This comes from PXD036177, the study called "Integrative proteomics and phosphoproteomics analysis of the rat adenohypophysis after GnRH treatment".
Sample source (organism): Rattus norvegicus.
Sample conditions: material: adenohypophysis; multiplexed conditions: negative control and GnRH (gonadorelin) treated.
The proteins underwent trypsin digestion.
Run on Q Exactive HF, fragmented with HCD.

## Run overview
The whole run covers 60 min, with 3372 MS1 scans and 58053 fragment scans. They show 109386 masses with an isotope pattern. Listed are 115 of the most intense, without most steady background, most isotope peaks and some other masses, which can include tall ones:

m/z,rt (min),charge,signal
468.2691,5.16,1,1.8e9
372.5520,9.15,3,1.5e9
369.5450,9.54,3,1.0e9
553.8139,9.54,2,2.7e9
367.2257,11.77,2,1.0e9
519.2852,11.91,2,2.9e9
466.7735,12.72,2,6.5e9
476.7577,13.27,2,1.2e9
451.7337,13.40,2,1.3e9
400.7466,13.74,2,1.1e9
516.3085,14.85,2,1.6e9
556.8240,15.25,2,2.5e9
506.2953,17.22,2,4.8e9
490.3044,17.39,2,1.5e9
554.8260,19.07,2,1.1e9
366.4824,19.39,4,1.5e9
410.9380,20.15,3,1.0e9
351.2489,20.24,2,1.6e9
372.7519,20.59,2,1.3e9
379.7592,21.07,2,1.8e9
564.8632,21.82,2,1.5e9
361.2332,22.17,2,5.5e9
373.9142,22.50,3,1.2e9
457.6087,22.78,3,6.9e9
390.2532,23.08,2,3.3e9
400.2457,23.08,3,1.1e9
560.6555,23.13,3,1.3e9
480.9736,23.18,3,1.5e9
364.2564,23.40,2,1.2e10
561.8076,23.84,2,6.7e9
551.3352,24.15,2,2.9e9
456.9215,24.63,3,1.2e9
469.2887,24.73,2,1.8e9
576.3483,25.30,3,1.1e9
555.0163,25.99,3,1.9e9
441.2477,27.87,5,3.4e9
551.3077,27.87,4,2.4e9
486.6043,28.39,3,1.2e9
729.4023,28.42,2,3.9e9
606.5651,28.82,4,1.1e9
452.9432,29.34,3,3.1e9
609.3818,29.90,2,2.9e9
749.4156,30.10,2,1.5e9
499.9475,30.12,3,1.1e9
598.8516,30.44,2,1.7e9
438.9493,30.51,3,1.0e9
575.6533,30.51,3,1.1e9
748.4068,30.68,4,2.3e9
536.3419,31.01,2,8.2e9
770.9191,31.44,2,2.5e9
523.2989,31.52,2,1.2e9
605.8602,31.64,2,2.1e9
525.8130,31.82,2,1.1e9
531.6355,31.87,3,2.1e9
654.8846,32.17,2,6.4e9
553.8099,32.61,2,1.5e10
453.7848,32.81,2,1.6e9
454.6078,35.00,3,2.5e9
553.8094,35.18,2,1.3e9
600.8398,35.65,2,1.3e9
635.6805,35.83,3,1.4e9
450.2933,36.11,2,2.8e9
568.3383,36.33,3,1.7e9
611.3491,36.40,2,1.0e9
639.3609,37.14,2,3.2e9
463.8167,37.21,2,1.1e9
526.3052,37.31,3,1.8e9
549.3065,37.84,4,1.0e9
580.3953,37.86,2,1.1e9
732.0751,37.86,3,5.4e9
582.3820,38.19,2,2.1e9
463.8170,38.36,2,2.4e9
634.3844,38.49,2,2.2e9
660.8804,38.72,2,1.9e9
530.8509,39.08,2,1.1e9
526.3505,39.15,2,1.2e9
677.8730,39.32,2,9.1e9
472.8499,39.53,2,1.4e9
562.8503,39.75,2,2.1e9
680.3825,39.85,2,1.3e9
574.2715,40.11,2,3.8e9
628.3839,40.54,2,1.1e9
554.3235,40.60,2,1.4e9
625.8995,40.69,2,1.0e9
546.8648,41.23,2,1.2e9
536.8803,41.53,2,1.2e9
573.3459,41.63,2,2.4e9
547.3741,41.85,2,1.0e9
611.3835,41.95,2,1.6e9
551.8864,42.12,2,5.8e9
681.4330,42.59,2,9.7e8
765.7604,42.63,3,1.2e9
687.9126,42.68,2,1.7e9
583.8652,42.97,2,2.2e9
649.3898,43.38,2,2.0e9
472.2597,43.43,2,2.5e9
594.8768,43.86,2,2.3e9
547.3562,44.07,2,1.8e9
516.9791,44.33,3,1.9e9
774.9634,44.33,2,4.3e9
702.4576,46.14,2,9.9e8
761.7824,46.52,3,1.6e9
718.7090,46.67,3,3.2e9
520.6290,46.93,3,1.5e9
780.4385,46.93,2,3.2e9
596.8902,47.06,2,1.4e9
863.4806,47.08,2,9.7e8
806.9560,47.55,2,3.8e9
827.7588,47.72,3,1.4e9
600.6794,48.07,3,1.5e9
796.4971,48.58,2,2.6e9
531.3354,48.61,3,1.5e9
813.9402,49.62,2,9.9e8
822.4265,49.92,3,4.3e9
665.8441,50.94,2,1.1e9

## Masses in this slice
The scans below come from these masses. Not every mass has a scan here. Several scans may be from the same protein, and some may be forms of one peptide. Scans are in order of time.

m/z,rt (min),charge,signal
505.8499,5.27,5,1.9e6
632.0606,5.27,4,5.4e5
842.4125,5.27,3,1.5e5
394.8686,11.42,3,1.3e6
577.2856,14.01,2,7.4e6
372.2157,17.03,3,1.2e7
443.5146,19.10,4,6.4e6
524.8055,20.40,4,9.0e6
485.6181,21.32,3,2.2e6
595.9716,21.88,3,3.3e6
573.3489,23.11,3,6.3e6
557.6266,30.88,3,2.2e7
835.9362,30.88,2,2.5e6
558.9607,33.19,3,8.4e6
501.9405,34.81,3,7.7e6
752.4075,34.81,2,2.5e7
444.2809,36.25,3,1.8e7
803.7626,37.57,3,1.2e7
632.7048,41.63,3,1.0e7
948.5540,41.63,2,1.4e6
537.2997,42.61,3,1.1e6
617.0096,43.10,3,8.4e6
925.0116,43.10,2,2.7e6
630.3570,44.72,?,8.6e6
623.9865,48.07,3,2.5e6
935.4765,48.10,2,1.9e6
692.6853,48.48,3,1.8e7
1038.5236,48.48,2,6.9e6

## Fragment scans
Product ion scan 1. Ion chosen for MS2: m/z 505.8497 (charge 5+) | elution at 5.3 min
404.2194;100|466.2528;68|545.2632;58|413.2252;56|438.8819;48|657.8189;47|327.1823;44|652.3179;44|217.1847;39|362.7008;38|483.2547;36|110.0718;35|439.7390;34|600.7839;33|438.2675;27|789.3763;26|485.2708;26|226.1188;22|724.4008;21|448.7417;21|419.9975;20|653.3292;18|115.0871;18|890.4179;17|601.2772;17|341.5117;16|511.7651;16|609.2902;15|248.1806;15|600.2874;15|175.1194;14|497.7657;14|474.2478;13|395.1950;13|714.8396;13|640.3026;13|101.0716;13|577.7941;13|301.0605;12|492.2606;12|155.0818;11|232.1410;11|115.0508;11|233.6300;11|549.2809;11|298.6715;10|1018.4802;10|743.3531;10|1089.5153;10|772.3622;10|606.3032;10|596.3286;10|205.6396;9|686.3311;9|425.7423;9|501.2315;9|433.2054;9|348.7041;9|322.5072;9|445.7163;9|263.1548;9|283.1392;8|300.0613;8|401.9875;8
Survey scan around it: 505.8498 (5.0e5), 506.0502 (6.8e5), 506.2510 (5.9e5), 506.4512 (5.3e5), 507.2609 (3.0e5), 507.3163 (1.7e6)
Identified fragments:
175.1194,y1 +R
232.1410,y2 +G
466.2528,y4 +PH
233.6300,y4++
652.3179,y6 +GE
789.3763,y7 +H
395.1950,y7++
890.4179,y8 +T
445.7163,y8++
1018.4802,y9 +Q
1089.5153,y10 +A
545.2632,y10++
609.2902,y11++ +Q
657.8189,y12++ +P
438.8819,y12+++
686.3311,y13++ +G
714.8396,y14++ +G
743.3531,y15++ +G
601.2772,y19+++
438.2675,b2 +(tmt)-AH
263.1548,b3++ +S
298.6715,b4++ +A
327.1823,b5++ +G
724.4008,b6 +A
362.7008,b6++
413.2252,b7++ +T
448.7417,b8++ +A
492.2606,b9++ +S
549.2809,b11++ +GG
577.7941,b12++ +G
606.3032,b13++ +G
501.2315,y9-NH3++
600.2874,y11-H2O++
600.7839,y11-NH3++
404.2194,b7-H2O++
439.7390,b8-H2O++
483.2547,b9-H2O++
511.7651,b10-H2O++
115.0508,int(GG)
155.0818,int(GP)
226.1188,int(PQ)
283.1392,int(GPQ)
101.0716,Q immonium
110.0718,H immonium
Peptide call: (tmt)-AHSAGATASGGGGPQAQTHGEPHGR
Confidence: 99%
From: RNA methyltransferase (Mepce, G3V656)

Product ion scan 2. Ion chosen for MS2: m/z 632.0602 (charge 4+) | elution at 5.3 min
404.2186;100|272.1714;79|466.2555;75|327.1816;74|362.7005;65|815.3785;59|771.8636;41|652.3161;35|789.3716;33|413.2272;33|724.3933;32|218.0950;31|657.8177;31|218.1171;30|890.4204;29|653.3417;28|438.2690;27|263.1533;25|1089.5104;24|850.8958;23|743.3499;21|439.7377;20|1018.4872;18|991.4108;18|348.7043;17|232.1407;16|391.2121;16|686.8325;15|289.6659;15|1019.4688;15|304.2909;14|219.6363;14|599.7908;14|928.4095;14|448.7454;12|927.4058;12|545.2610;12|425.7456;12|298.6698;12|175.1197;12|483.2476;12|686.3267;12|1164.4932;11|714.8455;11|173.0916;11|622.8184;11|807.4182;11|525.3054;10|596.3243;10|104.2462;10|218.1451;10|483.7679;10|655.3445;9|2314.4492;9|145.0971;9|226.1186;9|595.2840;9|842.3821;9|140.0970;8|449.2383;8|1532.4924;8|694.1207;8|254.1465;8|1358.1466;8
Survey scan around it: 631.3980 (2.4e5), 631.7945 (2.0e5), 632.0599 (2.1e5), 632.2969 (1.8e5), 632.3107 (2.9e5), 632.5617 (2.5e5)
The same neutral mass as scan 1, at another charge and at about the same time. Shared peaks include that scan's y8, y9, y10, y10++, y12++, y13++, y14++ and y15++.
Identified fragments:
175.1197,y1 +R
232.1407,y2 +G
466.2555,y4 +PH
595.2840,y5 +E
652.3161,y6 +G
789.3716,y7 +H
890.4204,y8 +T
1018.4872,y9 +Q
1089.5104,y10 +A
545.2610,y10++
657.8177,y12++ +PQ
686.3267,y13++ +G
714.8455,y14++ +G
743.3499,y15++ +G
771.8636,y16++ +G
815.3785,y17++ +S
850.8958,y18++ +A
438.2690,b2 +(tmt)-AH
219.6363,b2++
525.3054,b3 +S
263.1533,b3++
596.3243,b4 +A
298.6698,b4++
327.1816,b5++ +G
724.3933,b6 +A
362.7005,b6++
413.2272,b7++ +T
448.7454,b8++ +A
842.3821,y18-NH3++
928.4095,y20-NH3++
254.1465,b3-H2O++
289.6659,b4-H2O++
807.4182,b7-H2O
404.2186,b7-H2O++
439.7377,b8-H2O++
483.2476,b9-H2O++
145.0971,int(AT-CO)
173.0916,int(AT)
226.1186,int(PQ)
686.8325,y13++ 13C
Peptide call: (tmt)-AHSAGATASGGGGPQAQTHGEPHGR
Confidence: 99%
From: RNA methyltransferase (Mepce, G3V656)

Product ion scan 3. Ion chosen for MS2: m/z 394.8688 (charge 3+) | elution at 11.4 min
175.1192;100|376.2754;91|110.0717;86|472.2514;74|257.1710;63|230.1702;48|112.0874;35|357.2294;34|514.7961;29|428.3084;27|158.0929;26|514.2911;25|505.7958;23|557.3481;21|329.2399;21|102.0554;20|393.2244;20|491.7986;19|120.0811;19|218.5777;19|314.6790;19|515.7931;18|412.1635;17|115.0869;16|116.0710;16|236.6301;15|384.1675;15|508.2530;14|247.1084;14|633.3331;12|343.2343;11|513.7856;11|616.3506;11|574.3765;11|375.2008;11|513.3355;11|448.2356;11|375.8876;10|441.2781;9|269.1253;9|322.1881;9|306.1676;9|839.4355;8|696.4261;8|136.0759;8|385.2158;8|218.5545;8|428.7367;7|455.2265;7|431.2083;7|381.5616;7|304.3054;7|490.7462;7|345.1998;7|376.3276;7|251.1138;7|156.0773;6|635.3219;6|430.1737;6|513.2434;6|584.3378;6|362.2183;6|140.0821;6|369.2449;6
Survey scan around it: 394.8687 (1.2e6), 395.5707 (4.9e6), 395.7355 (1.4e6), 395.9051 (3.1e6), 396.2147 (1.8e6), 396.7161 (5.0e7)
Identified fragments:
175.1192,y1 +R
322.1881,y2 +F
393.2244,y3 +A
508.2530,y4 +D
431.2083,b5++
158.0929,y1-NH3
102.0554,E immonium
112.0874,R-NH3 immonium
120.0811,F immonium
230.1702,intact tag
Peptide call: (tmt)-RC(cam)EDAFR
Confidence: 98%
From: Similar to paraneoplastic antigen (Predicted) (Cdr2l, A6HKM0)

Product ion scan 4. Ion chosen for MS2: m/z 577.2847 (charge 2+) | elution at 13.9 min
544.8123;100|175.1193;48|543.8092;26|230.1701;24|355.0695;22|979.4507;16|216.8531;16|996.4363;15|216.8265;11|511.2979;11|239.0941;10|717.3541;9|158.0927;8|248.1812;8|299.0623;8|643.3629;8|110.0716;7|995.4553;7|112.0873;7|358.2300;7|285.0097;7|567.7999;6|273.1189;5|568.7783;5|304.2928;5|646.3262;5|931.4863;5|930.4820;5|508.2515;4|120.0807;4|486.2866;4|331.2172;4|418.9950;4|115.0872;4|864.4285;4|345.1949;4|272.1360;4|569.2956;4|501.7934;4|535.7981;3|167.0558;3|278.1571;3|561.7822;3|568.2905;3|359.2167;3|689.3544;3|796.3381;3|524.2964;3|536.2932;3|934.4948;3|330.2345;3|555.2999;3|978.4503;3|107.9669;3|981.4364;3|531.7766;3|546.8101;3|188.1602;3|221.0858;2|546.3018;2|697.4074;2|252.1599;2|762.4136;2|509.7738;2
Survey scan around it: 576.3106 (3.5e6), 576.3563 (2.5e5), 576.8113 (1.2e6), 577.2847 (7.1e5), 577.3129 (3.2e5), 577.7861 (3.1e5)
Identified fragments:
175.1193,y1 +R
508.2515,y4 +AFD
796.3381,y6 +QC(cam)
358.2300,b1 +(tmt)-Q
486.2866,b2 +Q
646.3262,b3 +C(cam)
717.3541,b4 +A
864.4285,b5 +F
979.4507,b6 +D
158.0927,y1-NH3
272.1360,y2-H2O
273.1189,y2-NH3
330.2345,a1
568.7783,prec-NH3++
112.0873,R-NH3 immonium
120.0807,F immonium
230.1701,intact tag
Peptide call: (tmt)-QQC(cam)AFDR
Confidence: 99%
From: Protein FAM76B (Fam76b, A0A8I6AI20)

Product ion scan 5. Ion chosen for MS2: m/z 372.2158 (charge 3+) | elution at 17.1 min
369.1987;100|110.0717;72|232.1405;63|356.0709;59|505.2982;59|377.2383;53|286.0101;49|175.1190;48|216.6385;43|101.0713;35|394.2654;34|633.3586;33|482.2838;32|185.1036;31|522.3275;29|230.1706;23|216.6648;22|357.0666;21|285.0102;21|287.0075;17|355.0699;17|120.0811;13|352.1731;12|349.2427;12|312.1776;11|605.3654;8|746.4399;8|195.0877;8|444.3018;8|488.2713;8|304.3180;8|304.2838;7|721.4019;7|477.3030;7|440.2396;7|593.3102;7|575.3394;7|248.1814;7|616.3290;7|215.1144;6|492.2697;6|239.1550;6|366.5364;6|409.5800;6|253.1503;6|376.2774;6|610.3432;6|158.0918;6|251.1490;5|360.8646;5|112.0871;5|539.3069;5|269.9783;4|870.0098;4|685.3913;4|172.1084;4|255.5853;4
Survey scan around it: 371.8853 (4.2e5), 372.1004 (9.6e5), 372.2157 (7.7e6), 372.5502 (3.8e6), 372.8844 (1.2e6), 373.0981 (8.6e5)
Identified fragments:
175.1190,y1 +R
232.1405,y2 +G
369.1987,y3 +H
185.1036,y3++
482.2838,y4 +L
610.3432,y5 +Q
377.2383,b1 +(tmt)-F
505.2982,b2 +Q
633.3586,b3 +Q
746.4399,b4 +L
158.0918,y1-NH3
215.1144,y2-NH3
352.1731,y3-NH3
593.3102,y5-NH3
488.2713,b2-NH3
616.3290,b3-NH3
349.2427,a1
477.3030,a2
605.3654,a3
366.5364,prec-NH3+++
195.0877,int(HG)
251.1490,int(LH)
101.0713,Q immonium
110.0717,H immonium
112.0871,R-NH3 immonium
120.0811,F immonium
230.1706,intact tag
Peptide call: (tmt)-FQQLHGR
Confidence: 99%
From: Ubiquitin-like modifier activating enzyme 7 (Uba7, A0A8I6G652)

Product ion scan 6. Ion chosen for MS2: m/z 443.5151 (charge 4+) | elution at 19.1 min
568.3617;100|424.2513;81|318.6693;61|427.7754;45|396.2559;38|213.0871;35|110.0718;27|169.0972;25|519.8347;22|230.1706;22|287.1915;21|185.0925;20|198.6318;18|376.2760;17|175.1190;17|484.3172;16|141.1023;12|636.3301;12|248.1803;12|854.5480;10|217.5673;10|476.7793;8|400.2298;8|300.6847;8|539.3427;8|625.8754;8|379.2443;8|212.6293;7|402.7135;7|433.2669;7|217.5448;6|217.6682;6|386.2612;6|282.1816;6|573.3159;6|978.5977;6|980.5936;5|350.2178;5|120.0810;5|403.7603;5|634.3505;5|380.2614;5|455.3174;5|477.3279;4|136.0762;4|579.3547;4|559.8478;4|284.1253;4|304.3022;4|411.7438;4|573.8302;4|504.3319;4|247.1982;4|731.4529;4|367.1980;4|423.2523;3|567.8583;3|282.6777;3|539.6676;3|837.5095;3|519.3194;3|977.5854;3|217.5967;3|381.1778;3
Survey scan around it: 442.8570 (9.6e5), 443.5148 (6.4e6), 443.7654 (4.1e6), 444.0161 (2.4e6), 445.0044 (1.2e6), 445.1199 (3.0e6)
Identified fragments:
175.1190,y1 +R
400.2298,y3 +PQ
379.2443,y4++ +K(tmt)
854.5480,y5 +P
427.7754,y5++
484.3172,y6++ +L
519.8347,y7++ +A
568.3617,y8++ +P
625.8754,y9++ +D
287.1915,b1 +(tmt)-G
424.2513,b2 +H
212.6293,b2++
636.3301,b4 +PD
318.6693,b4++
367.1980,b5++ +P
402.7135,b6++ +A
837.5095,y5-NH3
559.8478,y8-NH3++
396.2559,a2
141.1023,int(PA-CO)
169.0972,int(PA)
185.0925,int(PD-CO)
213.0871,int(PD)
282.1816,int(PAL)
284.1253,int(DPA)
381.1778,int(PDPA)
455.3174,int(PK(tmt))
110.0718,H immonium
230.1706,intact tag
Peptide call: (tmt)-GHPDPALPK(tmt)PQR
Confidence: 99%
From: Palmitoyl thioesterase CPT1C (Cpt1c, F1LN46)

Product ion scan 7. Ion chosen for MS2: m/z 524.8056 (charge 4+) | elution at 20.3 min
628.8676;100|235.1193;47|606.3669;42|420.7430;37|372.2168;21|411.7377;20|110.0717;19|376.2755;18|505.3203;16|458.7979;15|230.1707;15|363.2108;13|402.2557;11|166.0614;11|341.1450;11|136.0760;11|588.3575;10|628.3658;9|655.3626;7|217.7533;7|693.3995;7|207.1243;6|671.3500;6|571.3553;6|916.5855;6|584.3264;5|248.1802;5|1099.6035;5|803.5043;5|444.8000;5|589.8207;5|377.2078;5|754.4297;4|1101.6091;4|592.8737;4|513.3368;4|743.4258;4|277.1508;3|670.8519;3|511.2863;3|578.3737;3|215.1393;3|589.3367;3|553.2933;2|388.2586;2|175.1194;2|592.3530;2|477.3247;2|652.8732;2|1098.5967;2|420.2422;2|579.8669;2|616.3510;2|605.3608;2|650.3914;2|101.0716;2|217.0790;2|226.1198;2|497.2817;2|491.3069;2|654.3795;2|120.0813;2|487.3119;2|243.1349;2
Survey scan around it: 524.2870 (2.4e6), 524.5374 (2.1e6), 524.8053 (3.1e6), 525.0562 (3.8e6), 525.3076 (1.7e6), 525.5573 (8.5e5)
Identified fragments:
376.2755,y1 +K(tmt)
505.3203,y2 +E
606.3669,y3 +T
743.4258,y4 +H
372.2168,y4++
420.7430,y5++ +P
803.5043,b3 +(tmt)-K(tmt)SE
402.2557,b3++
916.5855,b4 +L
458.7979,b4++
571.3553,b6++ +PQ
628.8676,b7++ +D
487.3119,y2-H2O
588.3575,y3-H2O
589.3367,y3-NH3
363.2108,y4-H2O++
411.7377,y5-H2O++
207.1243,int(PH-CO)
215.1393,int(EL-CO)
226.1198,int(PQ)
235.1193,int(PH)
243.1349,int(EL)
341.1450,int(PQD)
101.0716,Q immonium
110.0717,H immonium
230.1707,intact tag
Peptide call: (tmt)-K(tmt)SELPQDPHTEK(tmt)
Confidence: 99%
From: Serine/threonine-protein phosphatase 2A 56 kDa regulatory subunit (Ppp2r5c, A0A8I6A0C3)

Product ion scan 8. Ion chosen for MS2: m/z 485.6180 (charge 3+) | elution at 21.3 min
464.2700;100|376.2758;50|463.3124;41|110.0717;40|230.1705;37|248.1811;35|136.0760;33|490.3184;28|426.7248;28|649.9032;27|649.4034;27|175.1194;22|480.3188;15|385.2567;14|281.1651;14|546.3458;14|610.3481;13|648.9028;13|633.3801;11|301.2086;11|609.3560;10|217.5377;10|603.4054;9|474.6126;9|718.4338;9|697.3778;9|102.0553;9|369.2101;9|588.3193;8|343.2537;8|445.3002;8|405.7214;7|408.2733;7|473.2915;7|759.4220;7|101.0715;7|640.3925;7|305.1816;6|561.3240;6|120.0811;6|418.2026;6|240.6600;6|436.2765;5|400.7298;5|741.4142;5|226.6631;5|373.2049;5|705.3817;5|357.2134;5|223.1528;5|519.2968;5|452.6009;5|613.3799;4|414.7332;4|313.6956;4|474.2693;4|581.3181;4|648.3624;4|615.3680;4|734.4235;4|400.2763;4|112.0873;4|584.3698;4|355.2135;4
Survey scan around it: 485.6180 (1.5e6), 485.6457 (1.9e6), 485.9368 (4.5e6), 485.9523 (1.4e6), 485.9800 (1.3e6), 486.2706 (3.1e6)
Identified fragments:
376.2758,y1 +K(tmt)
490.3184,y2 +N
603.4054,y3 +L
718.4338,y4 +D
343.2537,b1 +(tmt)-L
240.6600,b2++ +H
609.3560,b3 +E
305.1816,b3++
369.2101,b4++ +Q
426.7248,b5++ +D
473.2915,y2-NH3
101.0715,Q immonium
102.0553,E immonium
110.0717,H immonium
230.1705,intact tag
Peptide call: (tmt)-LHEQDLNK(tmt)
Confidence: 99%
From: Family with sequence similarity 184, member A (Fam184a, A0A8I5ZS46)

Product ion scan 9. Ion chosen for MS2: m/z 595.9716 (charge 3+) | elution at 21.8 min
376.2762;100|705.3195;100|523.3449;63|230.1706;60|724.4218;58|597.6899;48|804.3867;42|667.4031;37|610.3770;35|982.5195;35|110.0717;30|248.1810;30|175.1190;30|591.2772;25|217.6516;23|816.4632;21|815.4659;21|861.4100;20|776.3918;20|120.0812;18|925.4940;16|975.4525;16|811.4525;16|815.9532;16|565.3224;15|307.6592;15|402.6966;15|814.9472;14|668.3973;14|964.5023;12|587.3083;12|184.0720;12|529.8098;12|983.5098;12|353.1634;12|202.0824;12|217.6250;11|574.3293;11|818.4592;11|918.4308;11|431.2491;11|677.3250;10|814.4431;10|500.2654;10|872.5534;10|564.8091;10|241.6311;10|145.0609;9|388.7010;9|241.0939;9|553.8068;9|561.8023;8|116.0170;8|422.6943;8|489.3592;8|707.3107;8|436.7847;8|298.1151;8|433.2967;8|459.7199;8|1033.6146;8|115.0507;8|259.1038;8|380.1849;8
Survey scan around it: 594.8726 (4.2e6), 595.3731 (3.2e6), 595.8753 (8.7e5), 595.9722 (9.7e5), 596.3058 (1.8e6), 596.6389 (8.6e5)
Identified fragments:
376.2762,y1 +K(tmt)
523.3449,y2 +F
610.3770,y3 +S
667.4031,y4 +G
724.4218,y5 +G
811.4525,y6 +S
925.4940,y8 +GG
982.5195,y9 +G
431.2491,b2 +(tmt)-NS
591.2772,b3 +C(cam)
705.3195,b4 +N
804.3867,b5 +V
861.4100,b6 +G
918.4308,b7 +G
975.4525,b8 +G
964.5023,y9-H2O
677.3250,a4
776.3918,a5
115.0507,int(GG)
145.0609,int(GS)
184.0720,int(GGS-H2O)
202.0824,int(GGS)
259.1038,int(GGGS)
120.0812,F immonium
230.1706,intact tag
Peptide call: (tmt)-NSC(cam)NVGGGSGGSFK(tmt)
Confidence: 99%
From: RNA methyltransferase (Mepce, G3V656)

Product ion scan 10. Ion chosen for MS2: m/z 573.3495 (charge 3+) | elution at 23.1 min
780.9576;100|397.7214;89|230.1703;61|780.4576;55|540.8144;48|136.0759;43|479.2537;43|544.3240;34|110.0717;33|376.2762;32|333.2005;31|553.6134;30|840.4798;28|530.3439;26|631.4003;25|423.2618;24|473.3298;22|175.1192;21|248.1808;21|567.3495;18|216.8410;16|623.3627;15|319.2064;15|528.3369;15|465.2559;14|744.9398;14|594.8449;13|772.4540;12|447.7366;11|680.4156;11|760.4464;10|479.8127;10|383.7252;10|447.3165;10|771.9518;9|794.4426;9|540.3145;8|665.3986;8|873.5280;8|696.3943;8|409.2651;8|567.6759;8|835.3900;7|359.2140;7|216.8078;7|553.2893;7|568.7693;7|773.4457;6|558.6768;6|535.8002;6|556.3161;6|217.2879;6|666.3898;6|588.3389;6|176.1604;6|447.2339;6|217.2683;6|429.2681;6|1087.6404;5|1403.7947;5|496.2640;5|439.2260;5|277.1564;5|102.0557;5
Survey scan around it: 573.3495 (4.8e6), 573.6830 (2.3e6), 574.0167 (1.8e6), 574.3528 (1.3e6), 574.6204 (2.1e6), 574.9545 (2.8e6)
Identified fragments:
376.2762,y1 +K(tmt)
473.3298,y2 +P
530.3439,y3 +G
631.4003,y4 +T
760.4464,y5 +E
873.5280,y6 +L
680.4156,y8++ +K(tmt)E
359.2140,b1 +(tmt)-E
423.2618,b3++ +K(tmt)E
1087.6404,b5 +LE
544.3240,b5++
594.8449,b6++ +T
623.3627,b7++ +G
567.3495,prec-H2O+++
567.6759,prec-NH3+++
102.0557,E immonium
230.1703,intact tag
Peptide call: (tmt)-EK(tmt)ELETGPK(tmt)
Confidence: 99%
From: Src substrate cortactin (Cttn, Q66HL2)

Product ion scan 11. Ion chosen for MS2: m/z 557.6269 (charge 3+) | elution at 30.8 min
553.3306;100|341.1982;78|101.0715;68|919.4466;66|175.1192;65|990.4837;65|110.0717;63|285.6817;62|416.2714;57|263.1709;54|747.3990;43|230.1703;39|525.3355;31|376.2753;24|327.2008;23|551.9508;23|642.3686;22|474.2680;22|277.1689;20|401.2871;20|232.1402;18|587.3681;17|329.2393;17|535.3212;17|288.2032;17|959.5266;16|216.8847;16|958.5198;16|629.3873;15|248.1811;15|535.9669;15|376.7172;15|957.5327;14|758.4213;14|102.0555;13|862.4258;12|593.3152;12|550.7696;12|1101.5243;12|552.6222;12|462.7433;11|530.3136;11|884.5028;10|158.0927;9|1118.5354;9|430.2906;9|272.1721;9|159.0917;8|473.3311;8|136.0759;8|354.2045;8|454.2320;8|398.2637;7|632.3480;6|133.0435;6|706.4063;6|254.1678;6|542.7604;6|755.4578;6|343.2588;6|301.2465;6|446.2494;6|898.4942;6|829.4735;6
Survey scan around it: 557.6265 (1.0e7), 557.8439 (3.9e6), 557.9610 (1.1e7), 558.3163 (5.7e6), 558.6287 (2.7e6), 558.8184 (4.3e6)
Identified fragments:
175.1192,y1 +R
288.2032,y2 +I
401.2871,y3 +L
587.3681,y4 +W
747.3990,y5 +C(cam)
862.4258,y6 +D
919.4466,y7 +G
990.4837,y8 +A
1118.5354,y9 +Q
329.2393,b1 +(tmt)-V
416.2714,b2 +S
553.3306,b3 +H
277.1689,b3++
341.1982,b4++ +Q
376.7172,b5++ +A
462.7433,b7++ +GD
542.7604,b8++ +C(cam)
158.0927,y1-NH3
1101.5243,y9-NH3
550.7696,y9-H2O++
398.2637,b2-H2O
535.3212,b3-H2O
454.2320,b7-NH3++
301.2465,a1
525.3355,a3
551.9508,prec-NH3+++
101.0715,Q immonium
110.0717,H immonium
133.0435,C(cam) immonium
159.0917,W immonium
230.1703,intact tag
Peptide call: (tmt)-VSHQAGDC(cam)WLIR
Confidence: 99%
From: Major vault protein (Mvp, Q62667)

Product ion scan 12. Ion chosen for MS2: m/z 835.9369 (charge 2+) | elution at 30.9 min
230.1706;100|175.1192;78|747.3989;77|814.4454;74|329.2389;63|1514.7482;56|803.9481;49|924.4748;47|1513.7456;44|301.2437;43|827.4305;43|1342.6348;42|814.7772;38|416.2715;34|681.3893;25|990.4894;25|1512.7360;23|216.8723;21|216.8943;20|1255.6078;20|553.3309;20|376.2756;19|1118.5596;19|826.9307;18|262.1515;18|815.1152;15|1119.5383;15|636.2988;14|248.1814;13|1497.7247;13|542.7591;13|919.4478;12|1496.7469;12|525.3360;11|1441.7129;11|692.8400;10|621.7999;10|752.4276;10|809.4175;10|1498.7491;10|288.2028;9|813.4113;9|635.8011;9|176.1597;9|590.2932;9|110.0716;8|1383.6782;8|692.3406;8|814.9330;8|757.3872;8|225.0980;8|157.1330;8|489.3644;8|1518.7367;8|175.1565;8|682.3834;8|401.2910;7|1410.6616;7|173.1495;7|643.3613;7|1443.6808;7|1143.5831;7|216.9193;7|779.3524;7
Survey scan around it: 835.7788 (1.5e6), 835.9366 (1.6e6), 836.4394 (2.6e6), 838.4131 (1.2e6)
Same neutral mass as scan 11, in a different charge state and at about the same time. The peaks in common include scan 11's b3, b8++, y1, y2, y3, y5, y7 and y8.
Identified fragments:
175.1192,y1 +R
288.2028,y2 +I
401.2910,y3 +L
747.3989,y5 +C(cam)W
919.4478,y7 +GD
990.4894,y8 +A
1255.6078,y10 +HQ
1342.6348,y11 +S
329.2389,b1 +(tmt)-V
416.2715,b2 +S
553.3309,b3 +H
681.3893,b4 +Q
752.4276,b5 +A
924.4748,b7 +GD
542.7591,b8++ +C(cam)
635.8011,b9++ +W
1383.6782,b10 +L
692.3406,b10++
1496.7469,b11 +I
301.2437,a1
525.3360,a3
826.9307,prec-H2O++
827.4305,prec-NH3++
225.0980,int(SH)
110.0716,H immonium
230.1706,intact tag
636.2988,b9++ 13C
692.8400,b10++ 13C
Peptide call: (tmt)-VSHQAGDC(cam)WLIR
Confidence: 99%
From: Major vault protein (Mvp, Q62667)

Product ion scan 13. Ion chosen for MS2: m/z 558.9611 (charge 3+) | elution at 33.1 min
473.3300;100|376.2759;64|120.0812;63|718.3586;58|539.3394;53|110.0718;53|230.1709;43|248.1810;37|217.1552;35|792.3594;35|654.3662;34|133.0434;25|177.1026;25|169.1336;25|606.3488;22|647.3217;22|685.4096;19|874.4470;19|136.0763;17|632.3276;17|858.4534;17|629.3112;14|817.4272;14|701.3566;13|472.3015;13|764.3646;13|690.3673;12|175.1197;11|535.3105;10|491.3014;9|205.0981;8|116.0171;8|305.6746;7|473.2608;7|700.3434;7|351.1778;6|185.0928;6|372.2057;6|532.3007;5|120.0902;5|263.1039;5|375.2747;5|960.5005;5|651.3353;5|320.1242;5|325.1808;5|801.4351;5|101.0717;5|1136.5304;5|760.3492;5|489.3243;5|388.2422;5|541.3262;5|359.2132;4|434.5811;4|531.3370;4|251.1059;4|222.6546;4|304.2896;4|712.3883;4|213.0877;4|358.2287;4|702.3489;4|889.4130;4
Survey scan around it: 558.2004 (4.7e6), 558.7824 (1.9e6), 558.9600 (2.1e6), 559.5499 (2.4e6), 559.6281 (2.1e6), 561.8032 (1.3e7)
Identified fragments:
376.2759,y1 +K(tmt)
539.3394,y2 +Y
654.3662,y3 +D
801.4351,y4 +F
858.4534,y5 +G
358.2287,b1 +(tmt)-Q
473.2608,b2 +D
647.3217,b4 +SS
718.3586,b5 +A
817.4272,b6 +V
874.4470,b7 +G
629.3112,b4-H2O
700.3434,b5-H2O
690.3673,a5
320.1242,int(GFD)
101.0717,Q immonium
120.0812,F immonium
136.0763,Y immonium
230.1709,intact tag
Peptide call: (tmt)-QDSSAVGFDYK(tmt)
Confidence: 90%
From: a variant or close relative of Src substrate cortactin (Cttn, Q66HL2)

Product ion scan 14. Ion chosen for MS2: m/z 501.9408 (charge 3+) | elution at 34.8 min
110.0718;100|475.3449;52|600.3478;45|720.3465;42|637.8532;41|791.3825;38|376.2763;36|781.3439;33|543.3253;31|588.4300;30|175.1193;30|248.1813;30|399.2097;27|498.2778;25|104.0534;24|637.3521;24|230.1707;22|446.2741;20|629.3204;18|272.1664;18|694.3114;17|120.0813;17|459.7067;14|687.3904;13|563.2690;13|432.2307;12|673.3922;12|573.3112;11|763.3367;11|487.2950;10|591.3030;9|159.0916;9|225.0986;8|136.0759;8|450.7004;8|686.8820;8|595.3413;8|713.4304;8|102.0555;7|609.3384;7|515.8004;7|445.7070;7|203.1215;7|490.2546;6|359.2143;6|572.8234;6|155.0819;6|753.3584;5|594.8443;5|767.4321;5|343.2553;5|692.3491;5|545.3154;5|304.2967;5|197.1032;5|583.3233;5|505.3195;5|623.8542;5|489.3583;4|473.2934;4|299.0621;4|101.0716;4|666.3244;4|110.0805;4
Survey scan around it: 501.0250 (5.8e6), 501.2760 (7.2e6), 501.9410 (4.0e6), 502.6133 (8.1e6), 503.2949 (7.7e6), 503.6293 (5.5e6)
Identified fragments:
175.1193,y1 +R
446.2741,y4 +GTI
543.3253,y5 +P
272.1664,y5++
600.3478,y6 +G
713.4304,y7 +L
359.2143,b1 +(tmt)-E
490.2546,b2 +M
591.3030,b3 +T
720.3465,b4 +E
791.3825,b5 +A
583.3233,y6-NH3
692.3491,a4
102.0555,E immonium
104.0534,M immonium
230.1707,intact tag
Peptide call: (tmt)-EMTEALGPGTIR
Confidence: 99%
From: Major vault protein (Mvp, Q62667)
Probably co-isolated: (tmt)-SDMMSHLVK(tmt), charge 3, m/z 502.61; its peaks: y1 376.2763, b2 432.2307, y2 475.3449, b3 563.2690, y3 588.4300, b4 694.3114, b5 781.3439

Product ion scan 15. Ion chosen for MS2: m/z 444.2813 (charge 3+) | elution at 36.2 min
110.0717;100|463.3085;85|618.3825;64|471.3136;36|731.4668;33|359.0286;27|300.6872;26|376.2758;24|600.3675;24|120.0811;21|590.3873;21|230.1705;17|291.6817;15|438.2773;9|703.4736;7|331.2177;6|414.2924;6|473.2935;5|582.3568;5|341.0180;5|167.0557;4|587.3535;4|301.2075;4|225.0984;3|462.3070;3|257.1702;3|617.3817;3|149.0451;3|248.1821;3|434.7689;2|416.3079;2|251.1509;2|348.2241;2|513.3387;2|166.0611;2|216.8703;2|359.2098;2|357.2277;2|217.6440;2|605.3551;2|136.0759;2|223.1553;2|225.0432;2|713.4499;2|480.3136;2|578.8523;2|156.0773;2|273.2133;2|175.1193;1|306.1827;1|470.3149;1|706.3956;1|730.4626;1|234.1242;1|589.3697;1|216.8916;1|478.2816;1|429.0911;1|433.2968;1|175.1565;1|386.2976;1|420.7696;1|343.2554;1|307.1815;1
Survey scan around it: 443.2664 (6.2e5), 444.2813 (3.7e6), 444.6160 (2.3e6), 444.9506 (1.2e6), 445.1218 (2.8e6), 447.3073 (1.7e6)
Identified fragments:
376.2758,y1 +K(tmt)
463.3085,y2 +S
600.3675,y3 +H
300.6872,y3++
713.4499,y4 +L
357.2277,y4++
301.2075,b1 +(tmt)-A
414.2924,b2 +L
471.3136,b3 +G
618.3825,b4 +F
731.4668,b5 +L
434.7689,b6++ +H
478.2816,b7++ +S
223.1553,y2-H2O++
582.3568,y3-H2O
291.6817,y3-H2O++
348.2241,y4-H2O++
273.2133,a1
386.2976,a2
590.3873,a4
703.4736,a5
438.2773,prec-H2O+++
225.0984,int(HS)
251.1509,int(LH)
110.0717,H immonium
120.0811,F immonium
230.1705,intact tag
Peptide call: (tmt)-ALGFLHSK(tmt)
Confidence: 99%
From: Integrator complex subunit 12 (Ints12, Q68FR3)

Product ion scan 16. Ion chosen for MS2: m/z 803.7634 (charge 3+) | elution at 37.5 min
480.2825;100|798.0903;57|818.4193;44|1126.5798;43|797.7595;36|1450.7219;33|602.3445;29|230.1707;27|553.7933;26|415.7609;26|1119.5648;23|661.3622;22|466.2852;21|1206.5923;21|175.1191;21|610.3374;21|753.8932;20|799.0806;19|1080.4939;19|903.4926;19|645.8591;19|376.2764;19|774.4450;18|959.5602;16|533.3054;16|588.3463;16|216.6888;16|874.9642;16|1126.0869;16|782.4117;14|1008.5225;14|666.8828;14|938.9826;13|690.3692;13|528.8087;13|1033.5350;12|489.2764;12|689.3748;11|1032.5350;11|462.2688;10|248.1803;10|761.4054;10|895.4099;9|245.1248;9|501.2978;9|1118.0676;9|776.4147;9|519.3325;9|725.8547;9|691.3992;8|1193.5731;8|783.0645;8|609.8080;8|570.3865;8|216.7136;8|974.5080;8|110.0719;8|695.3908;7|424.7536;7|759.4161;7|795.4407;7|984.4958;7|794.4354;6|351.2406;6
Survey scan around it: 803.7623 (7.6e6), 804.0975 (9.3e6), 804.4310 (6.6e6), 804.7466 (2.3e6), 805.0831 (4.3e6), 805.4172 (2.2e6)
Identified fragments:
175.1191,y1 +R
462.2688,y4 +SLS
533.3054,y5 +A
661.3622,y6 +Q
774.4450,y7 +I
903.4926,y8 +E
1032.5350,y9 +E
1119.5648,y10 +S
1206.5923,y11 +S
1450.7219,y13 +PF
725.8547,y13++
1033.5350,y16++ +K(tmt)EE
351.2406,b2++ +(tmt)-NK(tmt)
415.7609,b3++ +E
959.5602,b4 +E
480.2825,b4++
528.8087,b5++ +P
602.3445,b6++ +F
645.8591,b7++ +S
689.3748,b8++ +S
753.8932,b9++ +E
818.4193,b10++ +E
874.9642,b11++ +I
938.9826,b12++ +Q
974.5080,b13++ +A
1118.0676,b16++ +SLS
245.1248,y2-NH3
797.7595,prec-H2O+++
798.0903,prec-NH3+++
230.1707,intact tag
Peptide call: (tmt)-NK(tmt)EEPFSSEEIQASLSR
Confidence: 99%
From: DNA replication licensing factor MCM3 (Mcm3, D3ZFP4)

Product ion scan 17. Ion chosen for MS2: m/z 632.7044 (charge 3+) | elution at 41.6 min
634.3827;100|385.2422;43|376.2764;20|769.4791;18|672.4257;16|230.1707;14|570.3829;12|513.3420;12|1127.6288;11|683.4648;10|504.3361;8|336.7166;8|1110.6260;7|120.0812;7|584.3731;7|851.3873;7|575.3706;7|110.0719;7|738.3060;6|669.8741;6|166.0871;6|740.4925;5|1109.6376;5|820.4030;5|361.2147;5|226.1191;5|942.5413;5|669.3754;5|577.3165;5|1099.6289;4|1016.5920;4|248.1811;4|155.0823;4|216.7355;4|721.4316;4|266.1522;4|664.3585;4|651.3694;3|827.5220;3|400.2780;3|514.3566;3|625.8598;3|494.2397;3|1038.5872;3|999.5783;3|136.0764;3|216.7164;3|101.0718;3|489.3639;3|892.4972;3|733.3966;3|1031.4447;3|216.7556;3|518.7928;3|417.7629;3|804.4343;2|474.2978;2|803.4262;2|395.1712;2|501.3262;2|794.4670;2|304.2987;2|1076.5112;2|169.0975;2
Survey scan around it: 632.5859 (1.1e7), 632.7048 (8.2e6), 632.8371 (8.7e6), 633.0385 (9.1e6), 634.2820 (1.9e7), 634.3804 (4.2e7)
Identified fragments:
376.2764,y1 +K(tmt)
504.3361,y2 +Q
575.3706,y3 +A
672.4257,y4 +P
336.7166,y4++
769.4791,y5 +P
385.2422,y5++
400.2780,b2 +(tmt)-GL
570.3829,b4 +LG
683.4648,b5 +L
740.4925,b6 +G
827.5220,b7 +S
942.5413,b8 +D
999.5783,b9 +G
1127.6288,b10 +Q
1099.6289,a10
266.1522,int(PPA)
101.0718,Q immonium
230.1707,intact tag
Peptide call: (tmt)-GLLGLGSDGQPPAQK(tmt)
Confidence: 99%
From: Major vault protein (Mvp, Q62667)

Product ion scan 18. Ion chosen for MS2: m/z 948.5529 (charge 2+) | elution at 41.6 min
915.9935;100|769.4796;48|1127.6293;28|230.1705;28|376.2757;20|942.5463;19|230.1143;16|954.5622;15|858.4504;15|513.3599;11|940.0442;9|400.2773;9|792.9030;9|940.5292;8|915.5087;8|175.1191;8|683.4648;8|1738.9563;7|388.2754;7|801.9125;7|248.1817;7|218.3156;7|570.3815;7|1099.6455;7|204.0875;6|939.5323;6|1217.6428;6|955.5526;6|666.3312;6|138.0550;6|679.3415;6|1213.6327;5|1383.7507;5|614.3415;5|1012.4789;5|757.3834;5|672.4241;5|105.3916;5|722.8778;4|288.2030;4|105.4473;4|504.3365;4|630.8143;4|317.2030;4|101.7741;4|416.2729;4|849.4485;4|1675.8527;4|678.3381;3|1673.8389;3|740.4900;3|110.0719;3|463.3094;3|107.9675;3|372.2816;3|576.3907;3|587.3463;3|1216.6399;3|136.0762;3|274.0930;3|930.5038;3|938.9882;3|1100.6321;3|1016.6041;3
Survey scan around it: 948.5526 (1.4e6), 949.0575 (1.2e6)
Same neutral mass as scan 17, at another charge and at about the same time. Shared peaks include scan 17's b5, b6, b8, b10, y1, y2, y4 and y5.
Identified fragments:
376.2757,y1 +K(tmt)
504.3365,y2 +Q
672.4241,y4 +PA
769.4796,y5 +P
954.5622,y7 +GQ
1213.6327,y10 +GSD
1383.7507,y12 +GL
400.2773,b2 +(tmt)-GL
513.3599,b3 +L
570.3815,b4 +G
683.4648,b5 +L
740.4900,b6 +G
942.5463,b8 +SD
1127.6293,b10 +GQ
372.2816,a2
940.0442,prec-NH3++
230.1705,intact tag
Peptide call: (tmt)-GLLGLGSDGQPPAQK(tmt)
Confidence: 99%
From: Major vault protein (Mvp, Q62667)

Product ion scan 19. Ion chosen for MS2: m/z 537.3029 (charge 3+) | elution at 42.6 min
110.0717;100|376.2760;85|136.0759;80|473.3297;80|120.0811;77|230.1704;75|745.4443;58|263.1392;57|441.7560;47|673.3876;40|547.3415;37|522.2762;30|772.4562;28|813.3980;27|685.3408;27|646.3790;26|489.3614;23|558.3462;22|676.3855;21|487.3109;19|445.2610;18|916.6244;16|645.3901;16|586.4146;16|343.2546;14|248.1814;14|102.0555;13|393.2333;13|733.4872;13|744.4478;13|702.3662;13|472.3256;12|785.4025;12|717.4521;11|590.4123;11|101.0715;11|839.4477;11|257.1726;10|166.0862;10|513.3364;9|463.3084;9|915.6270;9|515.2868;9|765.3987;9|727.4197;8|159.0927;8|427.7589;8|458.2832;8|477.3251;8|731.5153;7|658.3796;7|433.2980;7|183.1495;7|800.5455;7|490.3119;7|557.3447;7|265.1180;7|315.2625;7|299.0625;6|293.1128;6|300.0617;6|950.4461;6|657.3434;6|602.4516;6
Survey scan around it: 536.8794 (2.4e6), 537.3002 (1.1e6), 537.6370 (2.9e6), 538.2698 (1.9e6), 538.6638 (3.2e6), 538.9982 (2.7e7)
Identified fragments: none made
Peptide call: no reliable match

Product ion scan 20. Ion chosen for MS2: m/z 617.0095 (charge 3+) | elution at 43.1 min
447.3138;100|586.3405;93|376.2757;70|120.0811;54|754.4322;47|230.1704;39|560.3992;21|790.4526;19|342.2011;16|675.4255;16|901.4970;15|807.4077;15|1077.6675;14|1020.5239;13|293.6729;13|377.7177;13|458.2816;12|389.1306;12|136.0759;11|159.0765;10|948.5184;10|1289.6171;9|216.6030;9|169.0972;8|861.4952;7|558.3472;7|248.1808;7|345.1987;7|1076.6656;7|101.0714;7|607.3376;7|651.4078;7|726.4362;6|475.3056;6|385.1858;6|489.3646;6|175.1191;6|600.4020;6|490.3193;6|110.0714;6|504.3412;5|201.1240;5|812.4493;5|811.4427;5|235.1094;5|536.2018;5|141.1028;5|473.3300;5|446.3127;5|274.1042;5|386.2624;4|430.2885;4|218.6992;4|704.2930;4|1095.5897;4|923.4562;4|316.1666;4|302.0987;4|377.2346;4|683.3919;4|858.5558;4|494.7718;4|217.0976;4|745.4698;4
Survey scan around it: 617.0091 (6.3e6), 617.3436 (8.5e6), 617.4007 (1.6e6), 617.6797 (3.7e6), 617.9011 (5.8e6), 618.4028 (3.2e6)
Identified fragments:
376.2757,y1 +K(tmt)
447.3138,y2 +A
560.3992,y3 +I
675.4255,y4 +D
790.4526,y5 +D
861.4952,y6 +A
948.5184,y7 +S
1095.5897,y8 +F
345.1987,b1 +(tmt)-D
458.2816,b2 +I
586.3405,b3 +Q
683.3919,b4 +P
754.4322,b5 +A
901.4970,b6 +F
1289.6171,b10
430.2885,a2
558.3472,a3
726.4362,a5
141.1028,int(PA-CO)
159.0765,int(SA)
169.0972,int(PA)
217.0976,int(FS-H2O)
235.1094,int(FS)
274.1042,int(SAD)
302.0987,int(ADD)
316.1666,int(PAF)
389.1306,int(SADD)
101.0714,Q immonium
120.0811,F immonium
230.1704,intact tag
Peptide call: (tmt)-DIQPAFSADDIAK(tmt)
Confidence: 99%
From: DNA replication licensing factor MCM3 (Mcm3, D3ZFP4)

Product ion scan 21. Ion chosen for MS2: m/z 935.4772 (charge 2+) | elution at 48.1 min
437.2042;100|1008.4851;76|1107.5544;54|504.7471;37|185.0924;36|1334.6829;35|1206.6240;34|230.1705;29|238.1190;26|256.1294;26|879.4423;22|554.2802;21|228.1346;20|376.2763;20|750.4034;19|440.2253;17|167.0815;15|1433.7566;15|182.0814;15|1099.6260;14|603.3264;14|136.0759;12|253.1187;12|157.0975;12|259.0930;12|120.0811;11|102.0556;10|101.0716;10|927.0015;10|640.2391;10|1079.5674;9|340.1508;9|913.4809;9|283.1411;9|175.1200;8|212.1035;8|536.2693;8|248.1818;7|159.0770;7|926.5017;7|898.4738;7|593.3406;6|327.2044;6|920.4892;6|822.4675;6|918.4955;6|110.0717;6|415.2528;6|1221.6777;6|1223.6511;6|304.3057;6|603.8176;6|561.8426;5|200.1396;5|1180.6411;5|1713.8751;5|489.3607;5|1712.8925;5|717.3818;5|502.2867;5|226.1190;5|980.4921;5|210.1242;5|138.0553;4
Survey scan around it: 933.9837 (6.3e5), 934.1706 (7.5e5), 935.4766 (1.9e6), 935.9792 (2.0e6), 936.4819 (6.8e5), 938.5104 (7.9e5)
Identified fragments:
182.0814,y1 +Y
253.1187,y2 +A
340.1508,y3 +S
437.2042,y4 +P
536.2693,y5 +V
415.2528,b2 +(tmt)-NA
502.2867,b3 +S
603.3264,b4 +T
750.4034,b5 +F
879.4423,b6 +E
1008.4851,b7 +E
1107.5544,b8 +V
1206.6240,b9 +V
1334.6829,b10 +Q
1433.7566,b11 +V
980.4921,a7
157.0975,int(PS-CO)
159.0770,int(AS)
167.0815,int(PS-H2O)
185.0924,int(PS)
200.1396,int(VQ-CO)
228.1346,int(VQ)
238.1190,int(PSA-H2O)
256.1294,int(PSA)
259.0930,int(EE)
327.2044,int(VVQ)
101.0716,Q immonium
102.0556,E immonium
120.0811,F immonium
136.0759,Y immonium
230.1705,intact tag
Peptide call: (tmt)-NASTFEEVVQVPSAY
Confidence: 99%
From: Src substrate cortactin (Cttn, Q66HL2)

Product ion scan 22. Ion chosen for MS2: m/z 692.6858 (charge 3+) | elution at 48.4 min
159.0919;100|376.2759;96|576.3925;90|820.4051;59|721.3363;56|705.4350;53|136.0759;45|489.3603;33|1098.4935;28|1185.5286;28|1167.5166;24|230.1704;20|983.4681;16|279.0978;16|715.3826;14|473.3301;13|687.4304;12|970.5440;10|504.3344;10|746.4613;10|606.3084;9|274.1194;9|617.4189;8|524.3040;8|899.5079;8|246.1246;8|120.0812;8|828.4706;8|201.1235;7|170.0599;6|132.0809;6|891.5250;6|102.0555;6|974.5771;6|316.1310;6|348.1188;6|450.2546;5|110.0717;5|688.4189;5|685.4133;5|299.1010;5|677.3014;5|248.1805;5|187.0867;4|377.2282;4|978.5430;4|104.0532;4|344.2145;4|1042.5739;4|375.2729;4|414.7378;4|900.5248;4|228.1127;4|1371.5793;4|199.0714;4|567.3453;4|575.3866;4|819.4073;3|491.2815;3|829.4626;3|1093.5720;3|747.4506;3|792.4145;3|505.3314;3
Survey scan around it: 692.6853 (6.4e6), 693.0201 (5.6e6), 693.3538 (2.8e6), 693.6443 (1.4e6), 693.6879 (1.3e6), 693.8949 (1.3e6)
Identified fragments:
376.2759,y1 +K(tmt)
489.3603,y2 +I
576.3925,y3 +S
705.4350,y4 +E
978.5430,y6 +SW
1093.5720,y7 +D
344.2145,b1 +(tmt)-N
491.2815,b2 +F
606.3084,b3 +D
721.3363,b4 +D
820.4051,b5 +V
983.4681,b6 +Y
1098.4935,b7 +D
1185.5286,b8 +S
687.4304,y4-H2O
1167.5166,b8-H2O
792.4145,a5
201.1235,int(SI)
246.1246,int(SW-CO)
274.1194,int(SW)
279.0978,int(YD)
316.1310,int(WE)
102.0555,E immonium
120.0812,F immonium
136.0759,Y immonium
159.0919,W immonium
230.1704,intact tag
Peptide call: (tmt)-NFDDVYDSWESIK(tmt)
Confidence: 99%
From: Alpha-galactosidase (Gla, A6IVG1)

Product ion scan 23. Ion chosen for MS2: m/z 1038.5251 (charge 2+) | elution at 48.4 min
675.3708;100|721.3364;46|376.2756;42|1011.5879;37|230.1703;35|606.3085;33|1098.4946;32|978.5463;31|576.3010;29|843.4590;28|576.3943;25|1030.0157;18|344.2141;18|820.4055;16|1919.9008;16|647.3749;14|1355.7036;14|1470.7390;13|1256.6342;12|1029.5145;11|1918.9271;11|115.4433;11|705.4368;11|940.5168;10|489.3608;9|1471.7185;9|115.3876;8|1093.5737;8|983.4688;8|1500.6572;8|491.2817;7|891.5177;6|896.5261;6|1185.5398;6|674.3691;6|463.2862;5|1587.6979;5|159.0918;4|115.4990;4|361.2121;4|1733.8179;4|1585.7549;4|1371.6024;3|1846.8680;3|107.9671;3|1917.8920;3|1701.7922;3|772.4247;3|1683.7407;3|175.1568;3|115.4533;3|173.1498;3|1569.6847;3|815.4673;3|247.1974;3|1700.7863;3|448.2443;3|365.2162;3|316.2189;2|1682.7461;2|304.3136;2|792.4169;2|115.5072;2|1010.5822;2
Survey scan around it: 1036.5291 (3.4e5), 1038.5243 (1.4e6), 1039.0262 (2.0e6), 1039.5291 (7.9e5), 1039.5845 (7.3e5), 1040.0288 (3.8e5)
The same neutral mass as scan 22, in a different charge state and at about the same time. The peaks in common include that scan's b7, b8, y1, y2, y3, y4, y6 and y7.
Identified fragments:
376.2756,y1 +K(tmt)
489.3608,y2 +I
576.3943,y3 +S
705.4368,y4 +E
891.5177,y5 +W
978.5463,y6 +S
1093.5737,y7 +D
1256.6342,y8 +Y
1355.7036,y9 +V
1470.7390,y10 +D
1585.7549,y11 +D
344.2141,b1 +(tmt)-N
491.2817,b2 +F
606.3085,b3 +D
721.3364,b4 +D
820.4055,b5 +V
983.4688,b6 +Y
1098.4946,b7 +D
1185.5398,b8 +S
1371.6024,b9 +W
1500.6572,b10 +E
1587.6979,b11 +S
1700.7863,b12 +I
1569.6847,b11-H2O
1682.7461,b12-H2O
1683.7407,b12-NH3
316.2189,a1
463.2862,a2
1029.5145,prec-H2O++
1030.0157,prec-NH3++
159.0918,W immonium
230.1703,intact tag
1701.7922,b12 13C
Peptide call: (tmt)-NFDDVYDSWESIK(tmt)
Confidence: 99%
From: Alpha-galactosidase (Gla, A6IVG1)

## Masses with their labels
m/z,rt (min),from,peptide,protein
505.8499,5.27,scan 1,(tmt)-AHSAGATASGGGGPQAQTHGEPHGR,Mepce
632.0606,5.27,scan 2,(tmt)-AHSAGATASGGGGPQAQTHGEPHGR,Mepce
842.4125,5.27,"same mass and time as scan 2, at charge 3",(tmt)-AHSAGATASGGGGPQAQTHGEPHGR,Mepce
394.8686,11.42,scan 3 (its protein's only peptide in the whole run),(tmt)-RC(cam)EDAFR,Cdr2l (rests on one peptide)
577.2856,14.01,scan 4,(tmt)-QQC(cam)AFDR,Fam76b
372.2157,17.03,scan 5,(tmt)-FQQLHGR,Uba7
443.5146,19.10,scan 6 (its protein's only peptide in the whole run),(tmt)-GHPDPALPK(tmt)PQR,Cpt1c (rests on one peptide)
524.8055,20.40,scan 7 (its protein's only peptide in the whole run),(tmt)-K(tmt)SELPQDPHTEK(tmt),Ppp2r5c (rests on one peptide)
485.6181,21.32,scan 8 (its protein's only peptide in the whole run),(tmt)-LHEQDLNK(tmt),Fam184a (rests on one peptide)
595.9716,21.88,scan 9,(tmt)-NSC(cam)NVGGGSGGSFK(tmt),Mepce
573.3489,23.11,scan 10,(tmt)-EK(tmt)ELETGPK(tmt),Cttn
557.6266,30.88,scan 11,(tmt)-VSHQAGDC(cam)WLIR,Mvp
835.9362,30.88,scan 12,(tmt)-VSHQAGDC(cam)WLIR,Mvp
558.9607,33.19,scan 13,(tmt)-QDSSAVGFDYK(tmt),a variant or close relative of Cttn
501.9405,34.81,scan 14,(tmt)-EMTEALGPGTIR,Mvp
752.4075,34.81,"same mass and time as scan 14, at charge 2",(tmt)-EMTEALGPGTIR,Mvp
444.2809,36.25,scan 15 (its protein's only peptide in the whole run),(tmt)-ALGFLHSK(tmt),Ints12 (rests on one peptide)
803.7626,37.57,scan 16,(tmt)-NK(tmt)EEPFSSEEIQASLSR,Mcm3
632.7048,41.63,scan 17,(tmt)-GLLGLGSDGQPPAQK(tmt),Mvp
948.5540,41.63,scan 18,(tmt)-GLLGLGSDGQPPAQK(tmt),Mvp
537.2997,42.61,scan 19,unassigned,-
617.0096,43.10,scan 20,(tmt)-DIQPAFSADDIAK(tmt),Mcm3
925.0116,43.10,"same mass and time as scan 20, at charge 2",(tmt)-DIQPAFSADDIAK(tmt),Mcm3
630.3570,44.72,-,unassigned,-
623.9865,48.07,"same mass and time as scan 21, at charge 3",(tmt)-NASTFEEVVQVPSAY,Cttn
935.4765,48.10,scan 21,(tmt)-NASTFEEVVQVPSAY,Cttn
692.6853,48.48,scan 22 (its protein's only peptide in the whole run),(tmt)-NFDDVYDSWESIK(tmt),Gla (rests on one peptide)
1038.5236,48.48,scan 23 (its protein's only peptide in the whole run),(tmt)-NFDDVYDSWESIK(tmt),Gla (rests on one peptide)

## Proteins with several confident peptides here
- Scans 1, 2 and 9: 2 peptides of RNA methyltransferase (Mepce, G3V656). These scans cover residues 55-79 and 125-138 of its 673 residues.
- Scans 10, 13 and 21: 3 peptides of Src substrate cortactin (Cttn, Q66HL2) or of its close relatives.
- Scans 11, 12, 14, 17 and 18: 3 peptides of Major vault protein (Mvp, Q62667). These scans cover residues 349-360, 797-808 and 847-861 of its 861 residues.
- Scans 16 and 20: 2 peptides of DNA replication licensing factor MCM3 (Mcm3, D3ZFP4). These scans cover residues 271-283 and 780-796 of its 813 residues.